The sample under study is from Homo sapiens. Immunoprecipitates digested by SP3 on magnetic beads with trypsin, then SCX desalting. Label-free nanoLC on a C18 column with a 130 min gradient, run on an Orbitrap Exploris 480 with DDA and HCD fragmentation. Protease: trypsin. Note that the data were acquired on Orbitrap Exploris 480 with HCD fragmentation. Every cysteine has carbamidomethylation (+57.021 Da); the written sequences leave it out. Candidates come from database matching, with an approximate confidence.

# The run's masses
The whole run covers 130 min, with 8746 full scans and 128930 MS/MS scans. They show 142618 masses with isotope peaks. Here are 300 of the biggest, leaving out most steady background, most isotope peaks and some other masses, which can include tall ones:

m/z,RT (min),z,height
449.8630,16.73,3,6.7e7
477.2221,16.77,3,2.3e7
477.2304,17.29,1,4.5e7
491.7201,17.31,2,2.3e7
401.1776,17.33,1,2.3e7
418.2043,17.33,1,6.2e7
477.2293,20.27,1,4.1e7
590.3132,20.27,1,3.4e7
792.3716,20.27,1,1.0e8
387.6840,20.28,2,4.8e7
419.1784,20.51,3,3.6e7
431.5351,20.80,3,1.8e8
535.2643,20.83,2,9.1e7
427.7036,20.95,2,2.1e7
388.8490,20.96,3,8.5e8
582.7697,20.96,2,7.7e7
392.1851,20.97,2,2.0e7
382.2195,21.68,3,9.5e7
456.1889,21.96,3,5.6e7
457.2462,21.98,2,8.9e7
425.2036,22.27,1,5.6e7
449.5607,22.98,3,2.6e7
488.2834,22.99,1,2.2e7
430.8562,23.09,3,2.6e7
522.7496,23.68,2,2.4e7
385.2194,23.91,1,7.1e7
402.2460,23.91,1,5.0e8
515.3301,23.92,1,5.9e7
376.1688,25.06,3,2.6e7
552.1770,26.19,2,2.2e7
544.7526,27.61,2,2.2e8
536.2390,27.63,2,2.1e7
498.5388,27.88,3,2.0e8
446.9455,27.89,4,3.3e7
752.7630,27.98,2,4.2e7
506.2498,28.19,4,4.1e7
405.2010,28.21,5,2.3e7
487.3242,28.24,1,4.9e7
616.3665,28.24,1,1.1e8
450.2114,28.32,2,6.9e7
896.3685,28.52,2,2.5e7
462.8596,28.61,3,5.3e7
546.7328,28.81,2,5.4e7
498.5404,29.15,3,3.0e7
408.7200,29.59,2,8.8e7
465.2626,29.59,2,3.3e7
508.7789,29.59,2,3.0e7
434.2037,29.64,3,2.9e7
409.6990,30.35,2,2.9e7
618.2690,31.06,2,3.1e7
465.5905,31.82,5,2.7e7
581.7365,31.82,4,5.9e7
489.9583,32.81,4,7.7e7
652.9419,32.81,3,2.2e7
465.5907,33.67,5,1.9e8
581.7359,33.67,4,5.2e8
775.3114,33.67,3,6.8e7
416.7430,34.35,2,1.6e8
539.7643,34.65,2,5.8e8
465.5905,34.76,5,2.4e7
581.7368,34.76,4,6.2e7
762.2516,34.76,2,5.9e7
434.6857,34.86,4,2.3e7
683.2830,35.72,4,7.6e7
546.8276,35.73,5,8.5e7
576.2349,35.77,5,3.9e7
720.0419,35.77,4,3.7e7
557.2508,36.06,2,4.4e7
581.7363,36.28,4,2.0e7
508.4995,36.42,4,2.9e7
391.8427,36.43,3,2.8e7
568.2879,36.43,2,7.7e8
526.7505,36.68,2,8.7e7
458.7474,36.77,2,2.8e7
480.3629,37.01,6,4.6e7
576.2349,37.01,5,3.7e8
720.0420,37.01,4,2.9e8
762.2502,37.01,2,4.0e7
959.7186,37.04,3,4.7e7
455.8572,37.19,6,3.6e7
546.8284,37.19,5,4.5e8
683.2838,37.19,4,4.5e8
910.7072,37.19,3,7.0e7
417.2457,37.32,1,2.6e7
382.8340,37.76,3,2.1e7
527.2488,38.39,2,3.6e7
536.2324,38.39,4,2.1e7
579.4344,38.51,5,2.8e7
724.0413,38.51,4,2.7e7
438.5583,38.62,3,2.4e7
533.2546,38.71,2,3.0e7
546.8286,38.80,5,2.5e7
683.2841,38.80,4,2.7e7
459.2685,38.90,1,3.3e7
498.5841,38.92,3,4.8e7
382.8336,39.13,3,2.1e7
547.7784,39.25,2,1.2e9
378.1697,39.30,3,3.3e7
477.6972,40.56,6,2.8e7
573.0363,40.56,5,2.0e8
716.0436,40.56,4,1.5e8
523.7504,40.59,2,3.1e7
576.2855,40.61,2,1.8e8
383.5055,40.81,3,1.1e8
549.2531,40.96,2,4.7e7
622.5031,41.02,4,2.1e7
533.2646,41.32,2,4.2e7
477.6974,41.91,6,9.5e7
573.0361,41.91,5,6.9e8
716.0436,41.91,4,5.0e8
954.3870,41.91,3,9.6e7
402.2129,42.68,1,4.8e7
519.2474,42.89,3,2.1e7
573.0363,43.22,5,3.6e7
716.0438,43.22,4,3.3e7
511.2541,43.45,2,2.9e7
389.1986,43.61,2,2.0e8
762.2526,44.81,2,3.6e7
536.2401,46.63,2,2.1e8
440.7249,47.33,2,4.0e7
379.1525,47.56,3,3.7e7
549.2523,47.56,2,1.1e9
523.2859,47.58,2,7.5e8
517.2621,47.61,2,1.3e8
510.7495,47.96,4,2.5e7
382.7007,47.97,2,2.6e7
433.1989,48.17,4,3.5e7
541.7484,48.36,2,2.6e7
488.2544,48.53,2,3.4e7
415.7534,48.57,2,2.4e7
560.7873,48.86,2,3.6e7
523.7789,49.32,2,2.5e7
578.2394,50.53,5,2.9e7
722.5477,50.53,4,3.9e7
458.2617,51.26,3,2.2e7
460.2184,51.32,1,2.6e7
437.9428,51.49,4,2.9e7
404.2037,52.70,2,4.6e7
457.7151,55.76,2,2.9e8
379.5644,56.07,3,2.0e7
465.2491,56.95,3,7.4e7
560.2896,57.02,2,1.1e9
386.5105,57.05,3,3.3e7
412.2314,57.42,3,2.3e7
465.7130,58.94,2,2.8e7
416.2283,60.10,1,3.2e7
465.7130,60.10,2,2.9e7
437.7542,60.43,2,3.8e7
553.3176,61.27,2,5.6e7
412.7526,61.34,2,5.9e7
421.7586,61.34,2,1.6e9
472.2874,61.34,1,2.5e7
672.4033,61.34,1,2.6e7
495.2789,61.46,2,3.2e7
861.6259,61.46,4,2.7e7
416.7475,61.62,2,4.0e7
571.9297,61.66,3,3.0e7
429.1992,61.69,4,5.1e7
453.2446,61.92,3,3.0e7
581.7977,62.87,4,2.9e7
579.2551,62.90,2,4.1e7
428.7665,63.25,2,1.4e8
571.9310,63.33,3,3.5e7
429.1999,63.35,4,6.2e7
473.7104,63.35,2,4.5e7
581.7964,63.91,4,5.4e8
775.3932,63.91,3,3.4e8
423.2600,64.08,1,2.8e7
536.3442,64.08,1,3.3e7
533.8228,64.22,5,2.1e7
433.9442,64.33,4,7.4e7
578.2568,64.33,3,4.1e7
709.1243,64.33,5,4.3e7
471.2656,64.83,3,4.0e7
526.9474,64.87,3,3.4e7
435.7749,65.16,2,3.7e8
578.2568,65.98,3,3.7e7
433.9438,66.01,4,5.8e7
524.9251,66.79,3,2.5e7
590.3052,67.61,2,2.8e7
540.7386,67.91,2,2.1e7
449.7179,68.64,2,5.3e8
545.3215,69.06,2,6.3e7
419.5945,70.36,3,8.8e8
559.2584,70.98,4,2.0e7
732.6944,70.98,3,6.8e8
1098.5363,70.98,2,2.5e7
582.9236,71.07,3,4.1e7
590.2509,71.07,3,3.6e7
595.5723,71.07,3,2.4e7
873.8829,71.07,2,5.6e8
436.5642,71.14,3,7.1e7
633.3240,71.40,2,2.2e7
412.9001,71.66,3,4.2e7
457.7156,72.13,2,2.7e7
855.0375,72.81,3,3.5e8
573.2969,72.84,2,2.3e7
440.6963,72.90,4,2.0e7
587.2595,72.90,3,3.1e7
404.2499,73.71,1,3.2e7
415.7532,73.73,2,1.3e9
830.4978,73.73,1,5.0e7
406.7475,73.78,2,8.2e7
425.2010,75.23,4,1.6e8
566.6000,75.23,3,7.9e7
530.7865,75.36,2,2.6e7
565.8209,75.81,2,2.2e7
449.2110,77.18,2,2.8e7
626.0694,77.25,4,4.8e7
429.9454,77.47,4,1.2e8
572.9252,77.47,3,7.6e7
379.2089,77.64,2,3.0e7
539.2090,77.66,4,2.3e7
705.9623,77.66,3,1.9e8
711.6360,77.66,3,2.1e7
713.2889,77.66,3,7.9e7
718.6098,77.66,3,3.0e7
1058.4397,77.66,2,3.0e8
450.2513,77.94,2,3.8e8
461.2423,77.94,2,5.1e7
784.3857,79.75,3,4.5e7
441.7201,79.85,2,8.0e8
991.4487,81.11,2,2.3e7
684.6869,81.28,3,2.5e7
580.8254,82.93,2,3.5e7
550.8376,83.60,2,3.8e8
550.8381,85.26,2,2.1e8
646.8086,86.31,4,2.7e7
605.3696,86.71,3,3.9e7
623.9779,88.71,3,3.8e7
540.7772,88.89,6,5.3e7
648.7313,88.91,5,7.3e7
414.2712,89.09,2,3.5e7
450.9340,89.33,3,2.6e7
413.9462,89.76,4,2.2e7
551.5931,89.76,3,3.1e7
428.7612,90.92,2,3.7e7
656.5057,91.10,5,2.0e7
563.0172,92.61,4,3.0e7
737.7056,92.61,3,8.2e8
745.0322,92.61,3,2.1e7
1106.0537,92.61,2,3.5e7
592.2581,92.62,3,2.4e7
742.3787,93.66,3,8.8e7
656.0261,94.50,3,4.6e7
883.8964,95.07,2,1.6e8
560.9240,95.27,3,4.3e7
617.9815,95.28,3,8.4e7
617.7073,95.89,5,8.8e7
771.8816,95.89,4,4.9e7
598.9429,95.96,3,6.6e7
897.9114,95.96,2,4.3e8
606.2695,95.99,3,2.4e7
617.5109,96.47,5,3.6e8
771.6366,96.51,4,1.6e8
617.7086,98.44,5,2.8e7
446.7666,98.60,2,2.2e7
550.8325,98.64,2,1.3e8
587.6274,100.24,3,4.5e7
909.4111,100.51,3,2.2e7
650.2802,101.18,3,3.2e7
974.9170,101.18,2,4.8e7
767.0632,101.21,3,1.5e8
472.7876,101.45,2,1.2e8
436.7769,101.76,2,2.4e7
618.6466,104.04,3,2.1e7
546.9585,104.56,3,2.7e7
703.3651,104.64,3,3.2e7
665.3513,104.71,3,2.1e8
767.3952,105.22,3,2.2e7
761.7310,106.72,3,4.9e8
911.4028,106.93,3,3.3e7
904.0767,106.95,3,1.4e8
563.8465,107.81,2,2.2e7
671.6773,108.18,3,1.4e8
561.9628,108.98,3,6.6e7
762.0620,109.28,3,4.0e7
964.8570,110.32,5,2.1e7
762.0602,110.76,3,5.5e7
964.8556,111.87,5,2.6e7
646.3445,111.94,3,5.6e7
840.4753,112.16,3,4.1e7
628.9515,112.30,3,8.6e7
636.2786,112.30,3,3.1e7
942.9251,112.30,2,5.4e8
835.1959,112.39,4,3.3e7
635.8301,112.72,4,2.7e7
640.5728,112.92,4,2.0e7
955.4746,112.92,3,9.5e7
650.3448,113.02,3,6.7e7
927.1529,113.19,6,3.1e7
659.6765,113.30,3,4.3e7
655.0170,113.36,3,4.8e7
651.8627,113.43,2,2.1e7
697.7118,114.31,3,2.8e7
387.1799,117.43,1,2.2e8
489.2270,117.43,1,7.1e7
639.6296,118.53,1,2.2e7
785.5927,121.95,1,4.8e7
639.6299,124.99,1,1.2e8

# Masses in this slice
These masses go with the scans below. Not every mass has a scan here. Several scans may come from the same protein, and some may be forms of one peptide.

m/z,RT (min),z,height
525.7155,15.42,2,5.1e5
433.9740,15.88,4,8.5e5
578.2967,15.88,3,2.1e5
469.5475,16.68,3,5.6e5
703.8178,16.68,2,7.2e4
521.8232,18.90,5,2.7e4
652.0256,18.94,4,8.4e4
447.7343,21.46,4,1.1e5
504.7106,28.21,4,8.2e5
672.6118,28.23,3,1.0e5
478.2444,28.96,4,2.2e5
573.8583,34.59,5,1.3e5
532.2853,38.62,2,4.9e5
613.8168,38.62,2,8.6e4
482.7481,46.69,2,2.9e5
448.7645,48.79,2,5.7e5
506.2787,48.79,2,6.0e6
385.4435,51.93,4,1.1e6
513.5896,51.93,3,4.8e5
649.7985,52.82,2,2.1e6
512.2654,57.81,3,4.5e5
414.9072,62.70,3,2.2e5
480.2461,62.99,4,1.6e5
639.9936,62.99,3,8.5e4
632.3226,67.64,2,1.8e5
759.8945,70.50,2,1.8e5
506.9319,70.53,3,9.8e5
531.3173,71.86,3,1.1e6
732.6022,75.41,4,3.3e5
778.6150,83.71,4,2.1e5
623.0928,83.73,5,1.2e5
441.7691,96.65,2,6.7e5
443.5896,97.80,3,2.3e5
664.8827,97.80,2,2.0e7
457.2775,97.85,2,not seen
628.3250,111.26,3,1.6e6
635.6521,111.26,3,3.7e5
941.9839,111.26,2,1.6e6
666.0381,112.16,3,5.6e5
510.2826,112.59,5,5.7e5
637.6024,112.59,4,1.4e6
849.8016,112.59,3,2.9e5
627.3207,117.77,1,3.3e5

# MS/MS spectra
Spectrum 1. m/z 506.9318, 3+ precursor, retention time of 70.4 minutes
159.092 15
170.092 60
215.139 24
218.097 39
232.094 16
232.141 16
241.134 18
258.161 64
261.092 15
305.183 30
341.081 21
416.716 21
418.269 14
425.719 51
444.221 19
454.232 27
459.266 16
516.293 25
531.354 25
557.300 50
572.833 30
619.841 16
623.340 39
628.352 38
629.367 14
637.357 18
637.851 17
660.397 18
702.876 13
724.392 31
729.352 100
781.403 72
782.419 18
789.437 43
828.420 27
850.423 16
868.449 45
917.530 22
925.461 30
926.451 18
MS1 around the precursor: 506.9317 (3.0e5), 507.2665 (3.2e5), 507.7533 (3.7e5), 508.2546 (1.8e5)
Peak assignments: 218.097 is a2+; 305.183 is y3+; 418.269 is y4+; 459.266 is y8++; 516.293 is y9++; 531.354 is y5+; 572.833 is y10++; 628.352 is y11-H2O++; 637.357 is y11++; 660.397 is y6+; 702.876 is y12++; 789.437 is y7+; 917.530 is y8+
Possible sequences:
  NMEINKEELLGTK | 99%

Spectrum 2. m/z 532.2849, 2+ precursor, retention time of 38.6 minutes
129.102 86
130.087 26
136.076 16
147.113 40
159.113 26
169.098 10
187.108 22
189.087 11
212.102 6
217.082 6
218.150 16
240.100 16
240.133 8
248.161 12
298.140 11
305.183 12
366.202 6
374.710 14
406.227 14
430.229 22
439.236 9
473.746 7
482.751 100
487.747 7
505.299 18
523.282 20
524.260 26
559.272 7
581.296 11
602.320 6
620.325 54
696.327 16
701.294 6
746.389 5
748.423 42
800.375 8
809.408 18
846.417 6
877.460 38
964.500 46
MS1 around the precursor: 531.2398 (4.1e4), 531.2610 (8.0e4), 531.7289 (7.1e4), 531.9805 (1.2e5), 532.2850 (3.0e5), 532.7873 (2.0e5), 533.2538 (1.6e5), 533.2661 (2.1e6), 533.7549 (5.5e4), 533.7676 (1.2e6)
Peak assignments: 129.102 is y1-H2O+; 130.087 is y1-NH3+; 147.113 is y1+; 159.113 is a2+; 169.098 is b2-H2O+; 187.108 is b2+; 189.087 is internal TS; 217.082 is internal SE; 218.150 is y2+; 298.140 is b3-H2O+; 305.183 is y3+; 366.202 is y7-NH3++; 374.710 is y7++; 406.227 is y4+; 430.229 is y8-H2O++; 439.236 is y8++; 473.746 is y9-H2O++; 482.751 is y9++; 505.299 is y5+; 523.282 is parent-H2O++; 559.272 is b5+; 602.320 is y6-H2O+; 620.325 is y6+; 748.423 is y7+; 846.417 is b8+; 877.460 is y8+; 964.500 is y9+
Possible sequences:
  VSEKDVTSAK | 99%

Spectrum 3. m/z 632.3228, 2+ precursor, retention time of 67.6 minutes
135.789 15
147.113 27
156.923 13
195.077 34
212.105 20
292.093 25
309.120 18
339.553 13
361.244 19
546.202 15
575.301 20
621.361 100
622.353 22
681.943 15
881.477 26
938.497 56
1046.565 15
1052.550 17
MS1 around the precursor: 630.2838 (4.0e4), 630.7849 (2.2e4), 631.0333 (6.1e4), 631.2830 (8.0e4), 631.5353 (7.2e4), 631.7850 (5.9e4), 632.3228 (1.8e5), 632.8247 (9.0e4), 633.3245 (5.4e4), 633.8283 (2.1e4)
Peak assignments: 147.113 is y1+; 195.077 is b2-NH3+; 212.105 is b2+; 309.120 is b3-NH3+; 361.244 is y3+; 575.301 is y10++; 621.361 is y5+; 881.477 is y7+; 938.497 is y8+; 1052.550 is y9+
Possible sequences:
  NPNGPYPYTLK | 99%

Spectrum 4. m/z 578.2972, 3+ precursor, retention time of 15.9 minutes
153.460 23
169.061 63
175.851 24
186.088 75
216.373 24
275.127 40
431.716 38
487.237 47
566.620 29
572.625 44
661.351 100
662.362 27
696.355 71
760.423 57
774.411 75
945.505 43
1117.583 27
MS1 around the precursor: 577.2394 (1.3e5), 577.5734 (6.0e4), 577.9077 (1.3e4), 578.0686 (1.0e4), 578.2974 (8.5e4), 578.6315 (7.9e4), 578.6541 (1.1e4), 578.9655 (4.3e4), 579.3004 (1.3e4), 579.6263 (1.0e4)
Peak assignments: 169.061 is b2-NH3+; 186.088 is b2+; 275.127 is internal HH; 487.237 is b10++; 572.625 is parent-NH3+++; 661.351 is y6+; 696.355 is y13++; 760.423 is y7+; 774.411 is y15++; 945.505 is y9+; 1117.583 is y11+
Possible sequences:
  GQGVHHTAGQVGKEAEK | 90%

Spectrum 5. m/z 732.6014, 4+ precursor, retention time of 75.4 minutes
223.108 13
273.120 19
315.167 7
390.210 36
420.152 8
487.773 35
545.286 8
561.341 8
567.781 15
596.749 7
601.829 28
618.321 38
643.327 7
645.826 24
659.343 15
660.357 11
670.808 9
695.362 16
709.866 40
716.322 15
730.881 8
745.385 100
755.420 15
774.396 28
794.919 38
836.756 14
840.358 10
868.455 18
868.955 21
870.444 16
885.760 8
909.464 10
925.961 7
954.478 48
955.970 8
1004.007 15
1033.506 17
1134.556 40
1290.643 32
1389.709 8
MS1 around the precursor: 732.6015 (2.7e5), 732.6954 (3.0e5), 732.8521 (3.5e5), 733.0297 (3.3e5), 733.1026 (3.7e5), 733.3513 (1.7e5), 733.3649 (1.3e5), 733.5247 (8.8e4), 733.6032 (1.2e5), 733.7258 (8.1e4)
Peak assignments: 273.120 is b3+; 420.152 is b4+; 487.773 is y9++; 545.286 is y10++; 596.749 is b12++; 601.829 is y11++; 659.343 is y12++; 709.866 is y13++; 745.385 is y14++; 794.919 is y15++; 836.756 is y24+++; 868.455 is y16++; 868.955 is y16++ isotope; 885.760 is y25+++; 925.961 is y17++; 954.478 is y18++; 1004.007 is y19++
Possible sequences:
  TGNM(+15.99)GSNDKVGDFVATDLDTGRPSTTVR | 99%

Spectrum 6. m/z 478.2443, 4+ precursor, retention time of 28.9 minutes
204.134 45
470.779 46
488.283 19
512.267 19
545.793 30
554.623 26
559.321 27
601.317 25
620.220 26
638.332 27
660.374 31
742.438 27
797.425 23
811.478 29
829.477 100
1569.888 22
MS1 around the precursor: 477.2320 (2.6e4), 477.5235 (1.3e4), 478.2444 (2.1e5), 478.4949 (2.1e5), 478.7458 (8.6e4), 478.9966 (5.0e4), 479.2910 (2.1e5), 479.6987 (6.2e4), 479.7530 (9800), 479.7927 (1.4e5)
Peak assignments: 204.134 is y2+; 488.283 is y5+; 545.793 is y11++; 559.321 is y6+; 601.317 is y12-NH3++; 638.332 is y13++; 660.374 is y7+; 797.425 is y8+
Possible sequences:
  ETEKFGQGVHHTAGQVGK | 90%

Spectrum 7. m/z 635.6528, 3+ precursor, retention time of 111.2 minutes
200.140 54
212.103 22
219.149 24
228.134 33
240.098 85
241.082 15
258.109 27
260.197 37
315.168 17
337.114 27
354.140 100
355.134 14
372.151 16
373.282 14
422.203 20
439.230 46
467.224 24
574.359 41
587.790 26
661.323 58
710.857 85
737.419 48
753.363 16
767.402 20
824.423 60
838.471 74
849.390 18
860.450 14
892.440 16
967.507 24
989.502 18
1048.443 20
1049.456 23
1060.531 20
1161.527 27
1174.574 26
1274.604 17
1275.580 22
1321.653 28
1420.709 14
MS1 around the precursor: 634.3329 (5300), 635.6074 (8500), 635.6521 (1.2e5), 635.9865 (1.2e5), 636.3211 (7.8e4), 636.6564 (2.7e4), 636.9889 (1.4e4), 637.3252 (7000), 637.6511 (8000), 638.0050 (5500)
Peak assignments: 200.140 is internal NI-CO; 228.134 is internal NI; 240.098 is b2-H2O+; 241.082 is b2-NH3+; 258.109 is b2+; 260.197 is y2+; 315.168 is internal SNL; 337.114 is internal NAE(+21.98); 354.140 is b3-H2O+; 372.151 is b3+; 373.282 is y3+; 467.224 is b4-H2O+; 574.359 is y5+; 587.790 is y10++; 661.323 is y11++; 710.857 is y12++; 737.419 is y6+; 767.402 is y13++; 824.423 is y14++; 838.471 is y7+; 989.502 is y8+; 1049.456 is b9-H2O+; 1060.531 is y9+; 1174.574 is y10+; 1321.653 is y11+; 1420.709 is y12+
Possible sequences:
  EQNIVFNAETYSNLIK with a sodium ion in place of a proton (+21.982 Da); the site is not settled | 90%

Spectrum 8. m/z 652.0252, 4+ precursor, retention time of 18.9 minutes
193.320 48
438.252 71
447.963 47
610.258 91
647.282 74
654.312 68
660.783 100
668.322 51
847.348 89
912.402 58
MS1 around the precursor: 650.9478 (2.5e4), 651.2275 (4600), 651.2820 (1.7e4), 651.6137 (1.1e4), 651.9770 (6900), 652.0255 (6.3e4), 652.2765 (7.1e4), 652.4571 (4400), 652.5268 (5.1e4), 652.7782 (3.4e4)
Peak assignments: 438.252 is y4+; 610.258 is b10++; 654.312 is y6+; 660.783 is b11++; 847.348 is b14++; 912.402 is y8+
Possible sequences:
  GHRHQEEESETEEDEEDTPGHK | 60%

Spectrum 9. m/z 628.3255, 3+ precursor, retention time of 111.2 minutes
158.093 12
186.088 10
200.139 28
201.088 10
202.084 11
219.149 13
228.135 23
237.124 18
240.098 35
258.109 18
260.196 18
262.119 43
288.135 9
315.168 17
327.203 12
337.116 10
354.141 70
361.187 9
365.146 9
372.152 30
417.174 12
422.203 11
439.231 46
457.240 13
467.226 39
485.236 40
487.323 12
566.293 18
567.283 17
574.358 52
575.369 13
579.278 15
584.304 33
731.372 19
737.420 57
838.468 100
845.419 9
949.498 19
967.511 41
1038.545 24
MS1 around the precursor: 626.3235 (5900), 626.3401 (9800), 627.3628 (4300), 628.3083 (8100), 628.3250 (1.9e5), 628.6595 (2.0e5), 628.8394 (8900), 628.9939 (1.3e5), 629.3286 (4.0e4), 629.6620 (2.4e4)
Relative to scan 7, this peptide measures about 21.98 Da lighter. Shared peaks include that scan's b2+, b3+, y2+, y5+, y6+ and y7+. Moved by the same mass: scan 7's y8+ to 967.511, y9+ to 1038.545.
Peak assignments: 158.093 is internal NA-CO; 186.088 is internal NA; 200.139 is internal NI-CO; 201.088 is internal AE; 202.084 is internal SN; 228.135 is internal NI; 240.098 is b2-H2O+; 258.109 is b2+; 260.196 is y2+; 262.119 is internal FN; 315.168 is internal SNL; 327.203 is internal NIV; 354.141 is b3-H2O+; 361.187 is internal VFN; 365.146 is internal YSN; 372.152 is b3+; 457.240 is a4+; 467.226 is b4-H2O+; 485.236 is b4+; 487.323 is y4+; 566.293 is b5-H2O+; 567.283 is b5-NH3+; 574.358 is y5+; 584.304 is b5+; 731.372 is b6+; 737.420 is y6+; 838.468 is y7+; 845.419 is b7+; 949.498 is y8-H2O+; 967.511 is y8+; 1038.545 is y9+
Possible sequences:
  EQNIVFNAETYSNLIK | 99%

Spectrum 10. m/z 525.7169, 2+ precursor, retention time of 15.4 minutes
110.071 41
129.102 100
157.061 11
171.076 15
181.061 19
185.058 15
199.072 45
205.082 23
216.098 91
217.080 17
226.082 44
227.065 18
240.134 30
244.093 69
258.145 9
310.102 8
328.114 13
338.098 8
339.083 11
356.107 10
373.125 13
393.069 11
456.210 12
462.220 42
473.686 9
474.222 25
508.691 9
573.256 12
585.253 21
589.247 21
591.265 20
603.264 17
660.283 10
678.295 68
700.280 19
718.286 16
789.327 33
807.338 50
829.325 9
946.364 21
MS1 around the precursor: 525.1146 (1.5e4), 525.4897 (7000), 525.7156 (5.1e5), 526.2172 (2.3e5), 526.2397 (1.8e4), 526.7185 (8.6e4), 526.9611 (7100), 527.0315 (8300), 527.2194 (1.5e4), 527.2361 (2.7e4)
Peak assignments: 199.072 is internal ES-H2O; 205.082 is y2+; 216.098 is a2+; 217.080 is internal ES; 226.082 is b2-H2O+; 227.065 is b2-NH3+; 240.134 is internal EK-H2O; 244.093 is b2+; 258.145 is internal EK; 356.107 is b3-NH3+; 462.220 is y4+; 474.222 is internal ESEK; 573.256 is y5-H2O+; 591.265 is y5+; 660.283 is y6-H2O+; 678.295 is y6+; 700.280 is b6-NH3+; 789.327 is y7-H2O+; 807.338 is y7+; 829.325 is b7-NH3+
Possible sequences:
  NEESEKEDA | 99%

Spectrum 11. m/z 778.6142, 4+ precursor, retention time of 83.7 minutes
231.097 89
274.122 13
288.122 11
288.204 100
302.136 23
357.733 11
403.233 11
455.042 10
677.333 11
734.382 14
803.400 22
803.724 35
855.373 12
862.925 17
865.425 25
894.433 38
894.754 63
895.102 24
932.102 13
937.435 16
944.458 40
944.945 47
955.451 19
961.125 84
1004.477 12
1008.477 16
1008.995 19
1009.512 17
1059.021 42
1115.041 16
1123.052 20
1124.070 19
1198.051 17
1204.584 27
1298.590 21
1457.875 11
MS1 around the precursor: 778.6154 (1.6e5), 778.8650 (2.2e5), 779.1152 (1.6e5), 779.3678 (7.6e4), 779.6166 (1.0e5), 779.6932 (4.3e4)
Peak assignments: 231.097 is b2+; 288.122 is internal AES; 288.204 is y2+; 302.136 is b3+; 403.233 is y3+; 677.333 is y12++; 803.400 is y20+++; 862.925 is y15++; 865.425 is y21+++; 894.433 is y22+++; 937.435 is y23+++; 944.458 is y16++; 961.125 is y24+++; 1059.021 is y18++; 1123.052 is y19++; 1204.584 is y20++
Possible sequences:
  TEAESWYQTKYEELQQTAGRHGDDLR | 90%

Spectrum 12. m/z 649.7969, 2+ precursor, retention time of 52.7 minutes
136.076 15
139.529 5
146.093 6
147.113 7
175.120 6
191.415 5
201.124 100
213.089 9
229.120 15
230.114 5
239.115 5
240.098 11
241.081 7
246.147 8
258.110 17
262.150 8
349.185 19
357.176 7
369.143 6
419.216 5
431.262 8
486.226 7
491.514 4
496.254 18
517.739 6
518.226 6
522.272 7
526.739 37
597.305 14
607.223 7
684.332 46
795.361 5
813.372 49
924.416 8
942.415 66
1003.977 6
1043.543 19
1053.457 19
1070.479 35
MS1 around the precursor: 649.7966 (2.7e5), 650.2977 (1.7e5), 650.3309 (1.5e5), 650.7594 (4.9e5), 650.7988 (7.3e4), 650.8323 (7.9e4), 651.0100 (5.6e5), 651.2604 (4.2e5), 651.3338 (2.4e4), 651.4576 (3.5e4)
Peak assignments: 175.120 is y1+; 201.124 is a2+; 229.120 is b2+; 230.114 is internal QE-CO; 240.098 is internal QE-H2O; 258.110 is internal QE; 262.150 is y2+; 349.185 is y3+; 357.176 is b3+; 486.226 is b4+; 496.254 is y4+; 526.739 is y9-H2O++; 597.305 is y5+; 684.332 is y6+; 795.361 is y7-H2O+; 813.372 is y7+; 924.416 is y8-H2O+; 942.415 is y8+; 1053.457 is y9-NH3+; 1070.479 is y9+
Possible sequences:
  DIQEESTFSSR | 99%

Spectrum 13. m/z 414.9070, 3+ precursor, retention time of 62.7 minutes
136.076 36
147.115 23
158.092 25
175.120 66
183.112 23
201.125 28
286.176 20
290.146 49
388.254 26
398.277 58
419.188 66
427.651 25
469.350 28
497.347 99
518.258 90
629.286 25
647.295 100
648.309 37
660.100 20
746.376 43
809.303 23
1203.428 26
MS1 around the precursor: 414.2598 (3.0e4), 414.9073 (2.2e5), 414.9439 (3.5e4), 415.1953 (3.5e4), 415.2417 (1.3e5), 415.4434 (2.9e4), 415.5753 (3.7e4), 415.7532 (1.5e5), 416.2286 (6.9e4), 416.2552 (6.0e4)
Peak assignments: 158.092 is y1-NH3+; 175.120 is y1+; 290.146 is y2+; 398.277 is b4+; 419.188 is y3+; 469.350 is a5+; 497.347 is b5+; 518.258 is y4+; 629.286 is y5-H2O+; 647.295 is y5+; 746.376 is y6+
Possible sequences:
  KGVIVVEVEDR | 99%

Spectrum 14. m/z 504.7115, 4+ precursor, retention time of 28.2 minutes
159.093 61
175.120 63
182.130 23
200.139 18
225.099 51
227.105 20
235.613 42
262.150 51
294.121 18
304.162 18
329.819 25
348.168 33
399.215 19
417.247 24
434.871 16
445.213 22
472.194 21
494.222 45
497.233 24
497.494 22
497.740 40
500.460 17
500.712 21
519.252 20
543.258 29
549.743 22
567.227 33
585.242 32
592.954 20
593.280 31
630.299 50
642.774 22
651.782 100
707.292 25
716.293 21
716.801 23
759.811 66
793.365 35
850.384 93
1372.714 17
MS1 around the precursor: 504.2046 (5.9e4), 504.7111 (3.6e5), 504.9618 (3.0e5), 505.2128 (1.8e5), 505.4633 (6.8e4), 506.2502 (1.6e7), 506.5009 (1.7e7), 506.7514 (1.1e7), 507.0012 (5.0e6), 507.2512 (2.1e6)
Peak assignments: 159.093 is imm. W; 175.120 is y1+; 225.099 is b2+; 262.150 is y2+; 294.121 is b3-H2O+; 329.819 is y9+++; 399.215 is y3+; 494.222 is y9++; 500.460 is parent-NH3++++; 500.712 is parent-NH3++++ isotope; 543.258 is y5+; 549.743 is y10-H2O++; 567.227 is b5-H2O+; 585.242 is b5+; 630.299 is y6+; 642.774 is y12-H2O++; 651.782 is y12++; 707.292 is y13-H2O++; 716.293 is y13++; 716.801 is y13++ isotope; 759.811 is y14++; 793.365 is y7+; 850.384 is y8+
Possible sequences:
  HSSWSEGEEHGYSSGHSR | 99%

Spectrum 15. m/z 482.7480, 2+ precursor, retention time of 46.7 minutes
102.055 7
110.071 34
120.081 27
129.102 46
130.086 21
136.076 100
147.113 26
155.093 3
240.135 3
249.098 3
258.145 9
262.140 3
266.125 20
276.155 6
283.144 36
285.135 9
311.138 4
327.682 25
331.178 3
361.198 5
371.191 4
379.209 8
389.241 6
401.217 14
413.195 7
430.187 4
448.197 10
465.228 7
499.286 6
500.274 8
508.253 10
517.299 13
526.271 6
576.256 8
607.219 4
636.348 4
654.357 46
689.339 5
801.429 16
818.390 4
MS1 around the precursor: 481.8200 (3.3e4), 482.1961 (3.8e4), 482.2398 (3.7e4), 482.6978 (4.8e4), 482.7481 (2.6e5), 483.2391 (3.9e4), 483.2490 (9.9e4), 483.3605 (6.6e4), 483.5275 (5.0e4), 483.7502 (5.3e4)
Peak assignments: 102.055 is imm. E; 110.071 is imm. H; 120.081 is imm. F; 129.102 is y1-H2O+; 130.086 is y1-NH3+; 136.076 is imm. Y; 147.113 is y1+; 258.145 is y2-H2O+; 266.125 is internal HQ; 276.155 is y2+; 283.144 is a2+; 285.135 is internal FH; 311.138 is b2+; 327.682 is y5++; 371.191 is internal QLE; 379.209 is internal HQL; 389.241 is y3+; 401.217 is y6++; 413.195 is internal FHQ; 430.187 is b3-H2O+; 448.197 is b3+; 499.286 is y4-H2O+; 500.274 is y4-NH3+; 508.253 is internal HQLE; 517.299 is y4+; 576.256 is b4+; 636.348 is y5-H2O+; 654.357 is y5+; 689.339 is b5+; 801.429 is y6+; 818.390 is b6+
Possible sequences:
  YFHQLEK | 99%

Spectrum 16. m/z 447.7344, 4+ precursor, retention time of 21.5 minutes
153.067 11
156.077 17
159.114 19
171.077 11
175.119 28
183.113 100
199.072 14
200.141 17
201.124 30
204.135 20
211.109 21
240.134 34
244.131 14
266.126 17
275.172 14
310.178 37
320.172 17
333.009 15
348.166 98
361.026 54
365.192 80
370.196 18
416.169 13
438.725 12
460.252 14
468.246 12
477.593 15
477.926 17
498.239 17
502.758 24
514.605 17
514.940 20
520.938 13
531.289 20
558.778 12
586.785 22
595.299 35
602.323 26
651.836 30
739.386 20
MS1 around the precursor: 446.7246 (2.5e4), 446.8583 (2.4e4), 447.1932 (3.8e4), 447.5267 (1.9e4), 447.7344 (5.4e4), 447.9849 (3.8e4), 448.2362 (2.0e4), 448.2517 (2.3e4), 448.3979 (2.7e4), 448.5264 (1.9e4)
Peak assignments: 201.124 is a2+; 204.135 is y2+; 211.109 is b2-H2O+; 266.126 is internal GAH; 275.172 is y3+; 320.172 is b6-NH3++; 370.196 is y8++; 438.725 is y9++; 460.252 is y5+; 468.246 is b4-H2O+; 477.593 is y15+++; 477.926 is y15+++ isotope; 502.758 is y11++; 531.289 is y6+; 586.785 is y13-NH3++; 595.299 is y13++; 602.323 is y7+; 651.836 is y14++; 739.386 is y8+
Possible sequences:
  EVEKLGQGAHHAAGQAGK | 99%

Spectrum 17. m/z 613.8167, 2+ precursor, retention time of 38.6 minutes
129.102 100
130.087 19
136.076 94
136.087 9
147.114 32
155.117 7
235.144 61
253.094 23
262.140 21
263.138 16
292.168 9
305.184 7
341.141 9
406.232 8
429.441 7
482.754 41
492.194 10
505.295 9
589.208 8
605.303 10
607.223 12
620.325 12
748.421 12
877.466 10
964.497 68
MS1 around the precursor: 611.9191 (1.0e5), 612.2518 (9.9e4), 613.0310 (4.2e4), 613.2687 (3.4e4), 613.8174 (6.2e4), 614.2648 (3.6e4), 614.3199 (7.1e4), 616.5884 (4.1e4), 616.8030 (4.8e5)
Relative to scan 2, the neutral mass is about 163.06 Da heavier. The two peak together, so the shorter may have broken off the longer in the ion source. Recurring here: that scan's y3+, y4+, y5+, y6+, y7+, y8+, y9+ and y9++.
Peak assignments: 129.102 is y1-H2O+; 130.087 is y1-NH3+; 136.076 is imm. Y; 147.114 is y1+; 235.144 is a2+; 263.138 is b2+; 305.184 is y3+; 406.232 is y4+; 482.754 is y9++; 505.295 is y5+; 605.303 is parent-NH3++; 620.325 is y6+; 748.421 is y7+; 877.466 is y8+; 964.497 is y9+
Possible sequences:
  YVSEKDVTSAK | 99%

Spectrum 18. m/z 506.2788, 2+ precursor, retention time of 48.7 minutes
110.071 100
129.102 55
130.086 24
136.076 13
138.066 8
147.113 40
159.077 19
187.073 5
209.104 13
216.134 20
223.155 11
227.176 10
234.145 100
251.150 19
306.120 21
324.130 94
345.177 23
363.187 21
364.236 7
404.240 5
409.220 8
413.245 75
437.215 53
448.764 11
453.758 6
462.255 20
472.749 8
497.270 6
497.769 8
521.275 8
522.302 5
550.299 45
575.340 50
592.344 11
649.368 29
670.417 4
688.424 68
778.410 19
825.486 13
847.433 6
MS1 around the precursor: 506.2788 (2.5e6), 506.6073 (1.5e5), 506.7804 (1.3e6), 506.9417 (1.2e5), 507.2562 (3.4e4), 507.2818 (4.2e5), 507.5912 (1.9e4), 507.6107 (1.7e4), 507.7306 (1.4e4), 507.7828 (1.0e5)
Peak assignments: 110.071 is imm. H; 129.102 is y1-H2O+; 130.086 is y1-NH3+; 147.113 is y1+; 159.077 is a2+; 187.073 is b2+; 209.104 is internal AH; 216.134 is y2-H2O+; 223.155 is internal HL-CO; 227.176 is internal LL; 234.145 is y2+; 251.150 is internal HL; 306.120 is b3-H2O+; 324.130 is b3+; 345.177 is y3-H2O+; 363.187 is y3+; 364.236 is internal HLL; 404.240 is y7-H2O++; 409.220 is a4+; 413.245 is y7++; 437.215 is b4+; 448.764 is y8++; 462.255 is y4+; 497.270 is parent-H2O++; 497.769 is parent-NH3++; 522.302 is a5+; 550.299 is b5+; 575.340 is y5+; 649.368 is b6+; 670.417 is y6-H2O+; 688.424 is y6+; 778.410 is b7+; 825.486 is y7+; 847.433 is b8-H2O+
Possible sequences:
  DAHLLVESK | 99%

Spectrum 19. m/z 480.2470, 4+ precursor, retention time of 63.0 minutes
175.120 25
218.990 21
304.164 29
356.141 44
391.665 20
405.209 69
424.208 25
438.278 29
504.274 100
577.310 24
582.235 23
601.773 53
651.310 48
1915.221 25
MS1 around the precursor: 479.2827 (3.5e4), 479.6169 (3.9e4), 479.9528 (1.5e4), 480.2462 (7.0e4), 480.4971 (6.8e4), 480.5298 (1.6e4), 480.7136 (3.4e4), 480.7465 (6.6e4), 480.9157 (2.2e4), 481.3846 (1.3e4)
Peak assignments: 175.120 is y1+; 304.164 is y2+; 356.141 is b3+; 405.209 is y3+; 504.274 is y4+; 582.235 is b5+; 601.773 is b11++; 651.310 is b12++
Possible sequences:
  SMHPELANAHNVIVTER | 99%

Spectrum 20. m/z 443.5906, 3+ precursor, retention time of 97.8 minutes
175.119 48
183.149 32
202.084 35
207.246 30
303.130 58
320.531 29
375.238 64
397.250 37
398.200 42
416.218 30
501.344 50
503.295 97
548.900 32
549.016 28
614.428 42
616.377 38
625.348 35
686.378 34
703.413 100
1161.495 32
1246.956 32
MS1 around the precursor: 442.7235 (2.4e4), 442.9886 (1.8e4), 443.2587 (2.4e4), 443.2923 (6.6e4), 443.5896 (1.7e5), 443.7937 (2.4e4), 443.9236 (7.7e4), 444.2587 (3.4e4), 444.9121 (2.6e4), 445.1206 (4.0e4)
Peak assignments: 175.119 is y1+; 202.084 is b2+; 303.130 is b3+; 375.238 is y3+; 398.200 is b4-H2O+; 416.218 is b4+; 503.295 is y4+; 616.377 is y5+; 686.378 is y6-NH3+; 703.413 is y6+
Possible sequences:
  SNTLPISLQSIR | 99%

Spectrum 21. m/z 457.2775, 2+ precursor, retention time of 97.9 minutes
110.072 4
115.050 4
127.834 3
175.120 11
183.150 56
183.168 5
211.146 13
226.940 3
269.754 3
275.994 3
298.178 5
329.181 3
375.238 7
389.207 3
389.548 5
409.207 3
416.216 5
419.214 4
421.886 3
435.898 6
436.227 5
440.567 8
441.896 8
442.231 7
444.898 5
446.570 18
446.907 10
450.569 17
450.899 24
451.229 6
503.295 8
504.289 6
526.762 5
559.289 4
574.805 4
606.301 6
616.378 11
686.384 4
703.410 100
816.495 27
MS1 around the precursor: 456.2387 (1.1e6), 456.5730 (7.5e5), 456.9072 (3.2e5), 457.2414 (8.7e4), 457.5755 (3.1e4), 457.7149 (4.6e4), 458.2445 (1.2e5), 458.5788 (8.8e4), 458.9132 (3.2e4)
Relative to scan 20, the neutral mass is about 415.21 Da lighter. The peaks in common include that scan's y1+, y3+, y4+, y5+ and y6+.
Peak assignments: 175.120 is y1+; 183.150 is a2+; 211.146 is b2+; 298.178 is b3+; 329.181 is internal SLQ; 375.238 is y3+; 416.216 is internal SLQS; 503.295 is y4+; 616.378 is y5+; 686.384 is y6-NH3+; 703.410 is y6+; 816.495 is y7+
Possible sequences:
  PISLQSIR | 99%

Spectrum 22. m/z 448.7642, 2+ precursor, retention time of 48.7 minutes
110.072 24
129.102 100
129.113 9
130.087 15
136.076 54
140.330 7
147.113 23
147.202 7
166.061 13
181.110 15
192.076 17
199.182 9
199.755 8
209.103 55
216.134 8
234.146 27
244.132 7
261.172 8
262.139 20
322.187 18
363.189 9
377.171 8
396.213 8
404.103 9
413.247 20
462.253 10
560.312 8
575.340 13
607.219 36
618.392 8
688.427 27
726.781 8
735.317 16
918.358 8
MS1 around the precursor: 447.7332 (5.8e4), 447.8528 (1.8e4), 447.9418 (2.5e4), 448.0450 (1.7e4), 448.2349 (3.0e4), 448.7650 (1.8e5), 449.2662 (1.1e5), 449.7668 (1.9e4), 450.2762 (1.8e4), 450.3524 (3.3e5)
Compared with scan 18, the neutral mass is about 115.03 Da lighter. The two peak together, so the shorter may have broken off the longer in the ion source. The peaks in common include scan 18's y1+, y2+, y3+, y4+, y5+, y6+ and y7++. Moved by the same mass: scan 18's b3+ to 209.103 (b2+ here), b4+ to 322.187 (b3+ here).
Peak assignments: 110.072 is imm. H; 129.102 is y1-H2O+; 130.087 is y1-NH3+; 147.113 is y1+; 181.110 is a2+; 209.103 is b2+; 216.134 is y2-H2O+; 234.146 is y2+; 322.187 is b3+; 363.189 is y3+; 413.247 is y7++; 462.253 is y4+; 575.340 is y5+; 688.427 is y6+
Possible sequences:
  AHLLVESK | 99%

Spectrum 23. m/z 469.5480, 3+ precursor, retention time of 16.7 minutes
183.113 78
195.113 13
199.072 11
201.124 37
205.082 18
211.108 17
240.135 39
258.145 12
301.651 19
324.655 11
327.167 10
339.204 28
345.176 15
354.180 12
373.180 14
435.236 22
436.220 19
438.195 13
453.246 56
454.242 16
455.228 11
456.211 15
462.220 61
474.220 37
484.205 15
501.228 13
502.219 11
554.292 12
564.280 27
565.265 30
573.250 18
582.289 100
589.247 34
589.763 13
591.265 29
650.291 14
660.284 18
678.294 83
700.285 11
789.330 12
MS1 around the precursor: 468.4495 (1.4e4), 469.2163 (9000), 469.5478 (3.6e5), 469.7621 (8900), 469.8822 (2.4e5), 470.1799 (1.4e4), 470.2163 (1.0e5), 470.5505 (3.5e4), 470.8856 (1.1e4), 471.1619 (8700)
Against scan 10, this peptide measures about 356.20 Da heavier. Recurring here: that scan's y2+, y4+, y5+ and y6+.
Peak assignments: 201.124 is a2+; 205.082 is y2+; 211.108 is b2-H2O+; 240.135 is internal EK-H2O; 258.145 is internal EK; 327.167 is internal SEK-H2O; 339.204 is b3-H2O+; 345.176 is internal SEK; 453.246 is b4-H2O+; 462.220 is y4+; 474.220 is internal ESEK; 501.228 is internal KNEE; 573.250 is y5-H2O+; 582.289 is b5-H2O+; 589.763 is y10++; 591.265 is y5+; 650.291 is b11-H2O++; 660.284 is y6-H2O+; 678.294 is y6+; 789.330 is y7-H2O+
Possible sequences:
  EVKNEESEKEDA | 90%

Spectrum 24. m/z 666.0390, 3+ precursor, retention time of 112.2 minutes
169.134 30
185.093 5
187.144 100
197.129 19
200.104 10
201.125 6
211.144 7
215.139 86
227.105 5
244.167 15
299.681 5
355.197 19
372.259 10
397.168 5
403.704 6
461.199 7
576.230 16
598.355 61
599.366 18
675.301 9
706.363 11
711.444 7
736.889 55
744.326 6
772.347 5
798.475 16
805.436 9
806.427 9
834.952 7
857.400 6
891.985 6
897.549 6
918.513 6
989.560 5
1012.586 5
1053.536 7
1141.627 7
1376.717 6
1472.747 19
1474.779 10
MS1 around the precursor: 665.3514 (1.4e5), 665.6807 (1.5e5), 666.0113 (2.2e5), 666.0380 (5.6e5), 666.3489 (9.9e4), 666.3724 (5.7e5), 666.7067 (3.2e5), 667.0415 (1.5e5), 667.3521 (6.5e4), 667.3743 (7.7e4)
Peak assignments: 185.093 is internal PS; 187.144 is a2+; 197.129 is b2-H2O+; 201.125 is internal SI; 211.144 is internal LP; 215.139 is b2+; 227.105 is internal PE; 244.167 is y2+; 299.681 is y5++; 355.197 is internal PEK; 372.259 is y3+; 576.230 is internal PSFED; 598.355 is y5+; 675.301 is internal PSFEDV; 711.444 is y6+; 736.889 is y13++; 798.475 is y7+; 834.952 is y15++; 897.549 is y8+; 1012.586 is y9+; 1141.627 is y10+; 1472.747 is y13+
Possible sequences:
  TLLPVPSFEDVSIPEKPK | 99%

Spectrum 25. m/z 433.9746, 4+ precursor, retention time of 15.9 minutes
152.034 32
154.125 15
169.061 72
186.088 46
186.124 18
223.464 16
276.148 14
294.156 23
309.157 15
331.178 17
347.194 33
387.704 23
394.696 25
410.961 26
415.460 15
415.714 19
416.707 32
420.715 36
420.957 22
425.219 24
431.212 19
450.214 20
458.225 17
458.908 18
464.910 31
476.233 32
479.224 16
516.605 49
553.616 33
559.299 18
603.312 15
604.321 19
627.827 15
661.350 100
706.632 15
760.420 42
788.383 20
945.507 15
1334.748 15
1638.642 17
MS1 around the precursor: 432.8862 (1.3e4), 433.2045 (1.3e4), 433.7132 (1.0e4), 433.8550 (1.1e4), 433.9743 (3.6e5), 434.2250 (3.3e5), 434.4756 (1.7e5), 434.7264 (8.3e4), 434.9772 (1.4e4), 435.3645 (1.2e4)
Same neutral mass as scan 4, in a different charge state and at about the same time. Recurring here: that scan's b2+, y6+, y7+ and y9+.
Peak assignments: 169.061 is b2-NH3+; 186.088 is b2+; 186.124 is internal GK; 294.156 is y5-NH3++; 331.178 is y6++; 347.194 is y3+; 387.704 is y15++++; 394.696 is b8++; 458.225 is y4-H2O+; 476.233 is y4+; 516.605 is y15+++; 559.299 is y11++; 604.321 is y5+; 627.827 is y12++; 661.350 is y6+; 760.420 is y7+; 788.383 is b8+; 945.507 is y9+
Possible sequences:
  GQGVHHTAGQVGKEAEK | 99%

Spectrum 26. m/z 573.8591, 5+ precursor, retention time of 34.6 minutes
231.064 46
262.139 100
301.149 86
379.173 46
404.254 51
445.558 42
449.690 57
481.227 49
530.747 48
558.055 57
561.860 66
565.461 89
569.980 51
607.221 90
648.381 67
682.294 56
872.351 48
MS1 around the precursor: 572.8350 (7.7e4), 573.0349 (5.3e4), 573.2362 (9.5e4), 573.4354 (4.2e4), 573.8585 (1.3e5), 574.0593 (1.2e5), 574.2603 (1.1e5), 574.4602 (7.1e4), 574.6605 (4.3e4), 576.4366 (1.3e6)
Peak assignments: no ion series assigned
Possible sequences: not identified

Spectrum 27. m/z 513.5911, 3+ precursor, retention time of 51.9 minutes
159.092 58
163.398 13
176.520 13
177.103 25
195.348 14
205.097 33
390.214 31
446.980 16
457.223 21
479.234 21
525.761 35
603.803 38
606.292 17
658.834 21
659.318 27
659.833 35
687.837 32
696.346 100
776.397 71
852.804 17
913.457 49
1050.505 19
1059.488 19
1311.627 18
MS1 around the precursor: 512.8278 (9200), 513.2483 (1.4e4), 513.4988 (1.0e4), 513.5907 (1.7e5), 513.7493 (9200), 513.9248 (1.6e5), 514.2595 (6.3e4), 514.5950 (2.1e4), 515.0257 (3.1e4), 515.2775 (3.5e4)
Peak assignments: 159.092 is imm. W; 177.103 is a2+; 205.097 is b2+; 390.214 is y3+; 457.223 is y8++; 525.761 is y9++; 603.803 is y11++; 606.292 is y5+; 658.834 is y12-H2O++; 659.318 is y12-NH3++; 687.837 is y13-NH3++; 696.346 is y13++; 776.397 is y7+; 913.457 is y8+; 1050.505 is y9+
Possible sequences:
  FGQGVHHGLSEGWK | 99%

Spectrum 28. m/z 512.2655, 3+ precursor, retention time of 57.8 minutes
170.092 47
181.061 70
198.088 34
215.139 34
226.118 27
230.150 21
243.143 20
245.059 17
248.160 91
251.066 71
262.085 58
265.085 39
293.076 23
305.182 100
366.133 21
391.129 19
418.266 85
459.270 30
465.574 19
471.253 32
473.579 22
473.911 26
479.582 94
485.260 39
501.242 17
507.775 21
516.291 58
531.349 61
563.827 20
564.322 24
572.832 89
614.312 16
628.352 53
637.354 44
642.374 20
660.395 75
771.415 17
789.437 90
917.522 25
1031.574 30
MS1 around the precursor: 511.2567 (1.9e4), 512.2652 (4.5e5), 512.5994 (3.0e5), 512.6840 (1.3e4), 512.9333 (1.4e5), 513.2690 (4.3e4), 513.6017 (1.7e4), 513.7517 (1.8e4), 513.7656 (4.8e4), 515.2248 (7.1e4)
Compared with scan 1, this peptide measures about 16.00 Da heavier. Recurring here: scan 1's y5+, y6+, y7+, y8+, y8++, y9++, y10++ and y11++.
Peak assignments: 198.088 is b2-CH4SO+; 230.150 is y2-H2O+; 245.059 is b2-NH3+; 248.160 is y2+; 262.085 is b2+; 305.182 is y3+; 391.129 is b3+; 418.266 is y4+; 459.270 is y8++; 485.260 is internal EELL; 507.775 is y9-NH3++; 516.291 is y9++; 531.349 is y5+; 563.827 is y10-H2O++; 564.322 is y10-NH3++; 572.832 is y10++; 628.352 is y11-H2O++; 637.354 is y11++; 660.395 is y6+; 789.437 is y7+; 917.522 is y8+; 1031.574 is y9+
Possible sequences:
  NM(+15.99)EINKEELLGTK | 99%

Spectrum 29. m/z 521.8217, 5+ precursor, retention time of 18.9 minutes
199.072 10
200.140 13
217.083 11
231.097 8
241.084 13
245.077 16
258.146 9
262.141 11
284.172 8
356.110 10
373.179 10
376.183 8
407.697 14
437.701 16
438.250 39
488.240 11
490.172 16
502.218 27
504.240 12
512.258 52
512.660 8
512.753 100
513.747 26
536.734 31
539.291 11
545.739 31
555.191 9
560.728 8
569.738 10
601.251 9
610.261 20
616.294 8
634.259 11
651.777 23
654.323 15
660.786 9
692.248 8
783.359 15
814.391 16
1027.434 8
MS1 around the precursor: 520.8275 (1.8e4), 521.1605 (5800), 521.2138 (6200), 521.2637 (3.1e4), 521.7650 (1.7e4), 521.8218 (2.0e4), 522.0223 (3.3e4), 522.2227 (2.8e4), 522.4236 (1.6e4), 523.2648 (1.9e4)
Peak assignments: 199.072 is internal ES-H2O; 217.083 is internal ES; 231.097 is internal ET; 245.077 is internal ED; 284.172 is y2+; 373.179 is b6++; 437.701 is b7++; 438.250 is y4+; 488.240 is b4+; 502.218 is b8++; 536.734 is b9-H2O++; 539.291 is y5+; 545.739 is b9++; 569.738 is y10-H2O++; 601.251 is b10-H2O++; 610.261 is b10++; 616.294 is b5+; 634.259 is y11-H2O++; 651.777 is b11-H2O++; 654.323 is y6+; 660.786 is b11++; 783.359 is y7+; 1027.434 is y9+
Possible sequences:
  GHRHQEEESETEEDEEDTPGHK | 99%

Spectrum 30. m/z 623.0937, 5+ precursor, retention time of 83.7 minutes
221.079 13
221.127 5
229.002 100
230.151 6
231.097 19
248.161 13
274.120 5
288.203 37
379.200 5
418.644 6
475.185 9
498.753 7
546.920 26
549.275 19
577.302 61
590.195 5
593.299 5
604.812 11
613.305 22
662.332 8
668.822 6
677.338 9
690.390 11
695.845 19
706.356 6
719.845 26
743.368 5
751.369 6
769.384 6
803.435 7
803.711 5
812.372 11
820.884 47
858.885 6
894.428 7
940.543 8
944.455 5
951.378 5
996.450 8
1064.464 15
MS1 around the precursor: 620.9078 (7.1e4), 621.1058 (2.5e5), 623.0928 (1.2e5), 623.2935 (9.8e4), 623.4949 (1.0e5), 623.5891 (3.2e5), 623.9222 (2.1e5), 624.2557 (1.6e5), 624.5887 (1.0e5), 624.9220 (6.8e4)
The same neutral mass as scan 11, in a different charge state and at about the same time. Recurring here: that scan's b2+, y2+, y12++, y16++ and y22+++.
Peak assignments: 231.097 is b2+; 288.203 is y2+; 498.753 is y9++; 549.275 is y10++; 613.305 is y11++; 668.822 is y12-NH3++; 677.338 is y12++; 706.356 is y18+++; 894.428 is y22+++; 944.455 is y16++
Possible sequences:
  TEAESWYQTKYEELQQTAGRHGDDLR | 90%

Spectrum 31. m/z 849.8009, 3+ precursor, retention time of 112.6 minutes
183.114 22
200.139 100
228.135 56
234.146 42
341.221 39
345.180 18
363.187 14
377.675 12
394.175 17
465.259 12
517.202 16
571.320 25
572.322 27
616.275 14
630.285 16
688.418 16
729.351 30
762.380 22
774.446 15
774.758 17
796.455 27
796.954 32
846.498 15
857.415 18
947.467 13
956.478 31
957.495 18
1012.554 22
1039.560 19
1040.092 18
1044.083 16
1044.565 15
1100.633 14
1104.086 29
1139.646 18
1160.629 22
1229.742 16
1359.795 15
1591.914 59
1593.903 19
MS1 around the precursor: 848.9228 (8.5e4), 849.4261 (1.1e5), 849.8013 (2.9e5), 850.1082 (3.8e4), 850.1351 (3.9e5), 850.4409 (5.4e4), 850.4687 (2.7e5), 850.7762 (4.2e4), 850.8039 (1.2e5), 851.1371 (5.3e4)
Compared with scan 18, the neutral mass is about 1535.84 Da heavier. Recurring here: that scan's y2+, y3+ and y6+.
Peak assignments: 200.139 is a2+; 228.135 is b2+; 234.146 is y2+; 341.221 is b3+; 345.180 is y3-H2O+; 363.187 is y3+; 517.202 is internal ESYH; 688.418 is y6+; 796.455 is y14++; 796.954 is y14++ isotope; 857.415 is b7+; 956.478 is b8+; 1039.560 is y18++; 1104.086 is y19++; 1139.646 is y10+; 1160.629 is y20++; 1591.914 is y14+
Possible sequences:
  NLLESYHVPELIKDAHLLVESK | 90%

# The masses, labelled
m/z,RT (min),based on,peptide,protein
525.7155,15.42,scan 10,NEESEKEDA,MRPL1
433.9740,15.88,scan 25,GQGVHHTAGQVGKEAEK,SBSN
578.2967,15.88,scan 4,GQGVHHTAGQVGKEAEK,SBSN
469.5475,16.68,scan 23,EVKNEESEKEDA,MRPL1
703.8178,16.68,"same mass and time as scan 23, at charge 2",EVKNEESEKEDA,MRPL1
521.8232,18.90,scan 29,GHRHQEEESETEEDEEDTPGHK,FLG2
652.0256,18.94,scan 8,GHRHQEEESETEEDEEDTPGHK (uncertain),"FLG2, if the peptide is right"
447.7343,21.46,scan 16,EVEKLGQGAHHAAGQAGK,SBSN
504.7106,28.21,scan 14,HSSWSEGEEHGYSSGHSR,FLG2
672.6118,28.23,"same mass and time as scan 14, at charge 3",HSSWSEGEEHGYSSGHSR,FLG2
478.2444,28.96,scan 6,ETEKFGQGVHHTAGQVGK,SBSN
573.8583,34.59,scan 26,no label,-
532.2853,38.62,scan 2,VSEKDVTSAK,LRPPRC
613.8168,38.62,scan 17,YVSEKDVTSAK,LRPPRC
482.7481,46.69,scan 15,YFHQLEK,LRPPRC
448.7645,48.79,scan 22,AHLLVESK,LRPPRC
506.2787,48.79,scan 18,DAHLLVESK,LRPPRC
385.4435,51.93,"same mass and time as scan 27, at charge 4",FGQGVHHGLSEGWK,SBSN
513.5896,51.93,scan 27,FGQGVHHGLSEGWK,SBSN
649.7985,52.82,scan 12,DIQEESTFSSR,LRPPRC
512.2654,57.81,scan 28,NM(+15.99)EINKEELLGTK,MRPS35
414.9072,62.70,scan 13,KGVIVVEVEDR,TACO1
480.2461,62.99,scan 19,SMHPELANAHNVIVTER,DSG1
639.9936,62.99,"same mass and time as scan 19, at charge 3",SMHPELANAHNVIVTER,DSG1
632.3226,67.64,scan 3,NPNGPYPYTLK,HNRNPL
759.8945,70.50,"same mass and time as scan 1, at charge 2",NMEINKEELLGTK,MRPS35
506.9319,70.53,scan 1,NMEINKEELLGTK,MRPS35
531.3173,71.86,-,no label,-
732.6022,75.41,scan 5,TGNM(+15.99)GSNDKVGDFVATDLDTGRPSTTVR,DSG1
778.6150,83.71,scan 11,TEAESWYQTKYEELQQTAGRHGDDLR,KRT5 (or a close relative)
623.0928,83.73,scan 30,TEAESWYQTKYEELQQTAGRHGDDLR,KRT5 (or a close relative)
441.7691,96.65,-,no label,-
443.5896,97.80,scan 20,SNTLPISLQSIR,LRPPRC
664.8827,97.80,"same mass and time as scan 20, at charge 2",SNTLPISLQSIR,LRPPRC
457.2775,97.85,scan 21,PISLQSIR,LRPPRC (or a close relative)
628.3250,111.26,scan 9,EQNIVFNAETYSNLIK,LRPPRC
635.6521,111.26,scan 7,EQNIVFNAETYSNLIK with a sodium ion in place of a proton (+21.982 Da) (unlocalised),LRPPRC
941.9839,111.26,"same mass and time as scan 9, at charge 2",EQNIVFNAETYSNLIK,LRPPRC
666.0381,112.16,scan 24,TLLPVPSFEDVSIPEKPK,MRPL16
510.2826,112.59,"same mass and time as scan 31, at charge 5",NLLESYHVPELIKDAHLLVESK,LRPPRC
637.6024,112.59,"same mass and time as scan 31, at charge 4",NLLESYHVPELIKDAHLLVESK,LRPPRC
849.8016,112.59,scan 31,NLLESYHVPELIKDAHLLVESK,LRPPRC
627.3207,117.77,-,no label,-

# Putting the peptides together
- Scans 2, 7, 9, 12, 15, 17, 18, 20, 21, 22 and 31: 10 peptides of Leucine-rich PPR motif-containing protein, mitochondrial (LRPPRC, P42704). These scans cover residues 67-77, 530-541, 607-613, 628-649, 1060-1075 and 1328-1338 of its 1394 residues. 1 of the peptides could also come from a close relative.
- Scans 4, 6, 16, 25 and 27: 4 peptides of Suprabasin (SBSN, Q6UWP8). These scans cover residues 260-295 and 508-525 of its 590 residues.
- Scans 5 and 19: 2 peptides of Desmoglein-1 (DSG1, Q02413). These scans cover residues 395-422 and 938-954 of its 1049 residues.
- Scans 10 and 23: 2 peptides of Large ribosomal subunit protein uL1m (MRPL1, Q9BYD6). These scans cover residues 314-325 of its 325 residues.
- Scans 14 and 29: 2 peptides of Filaggrin-2 (FLG2, Q5D862). These scans cover residues 105-126 and 131-148 of its 2391 residues. Scan 8 may belong here too.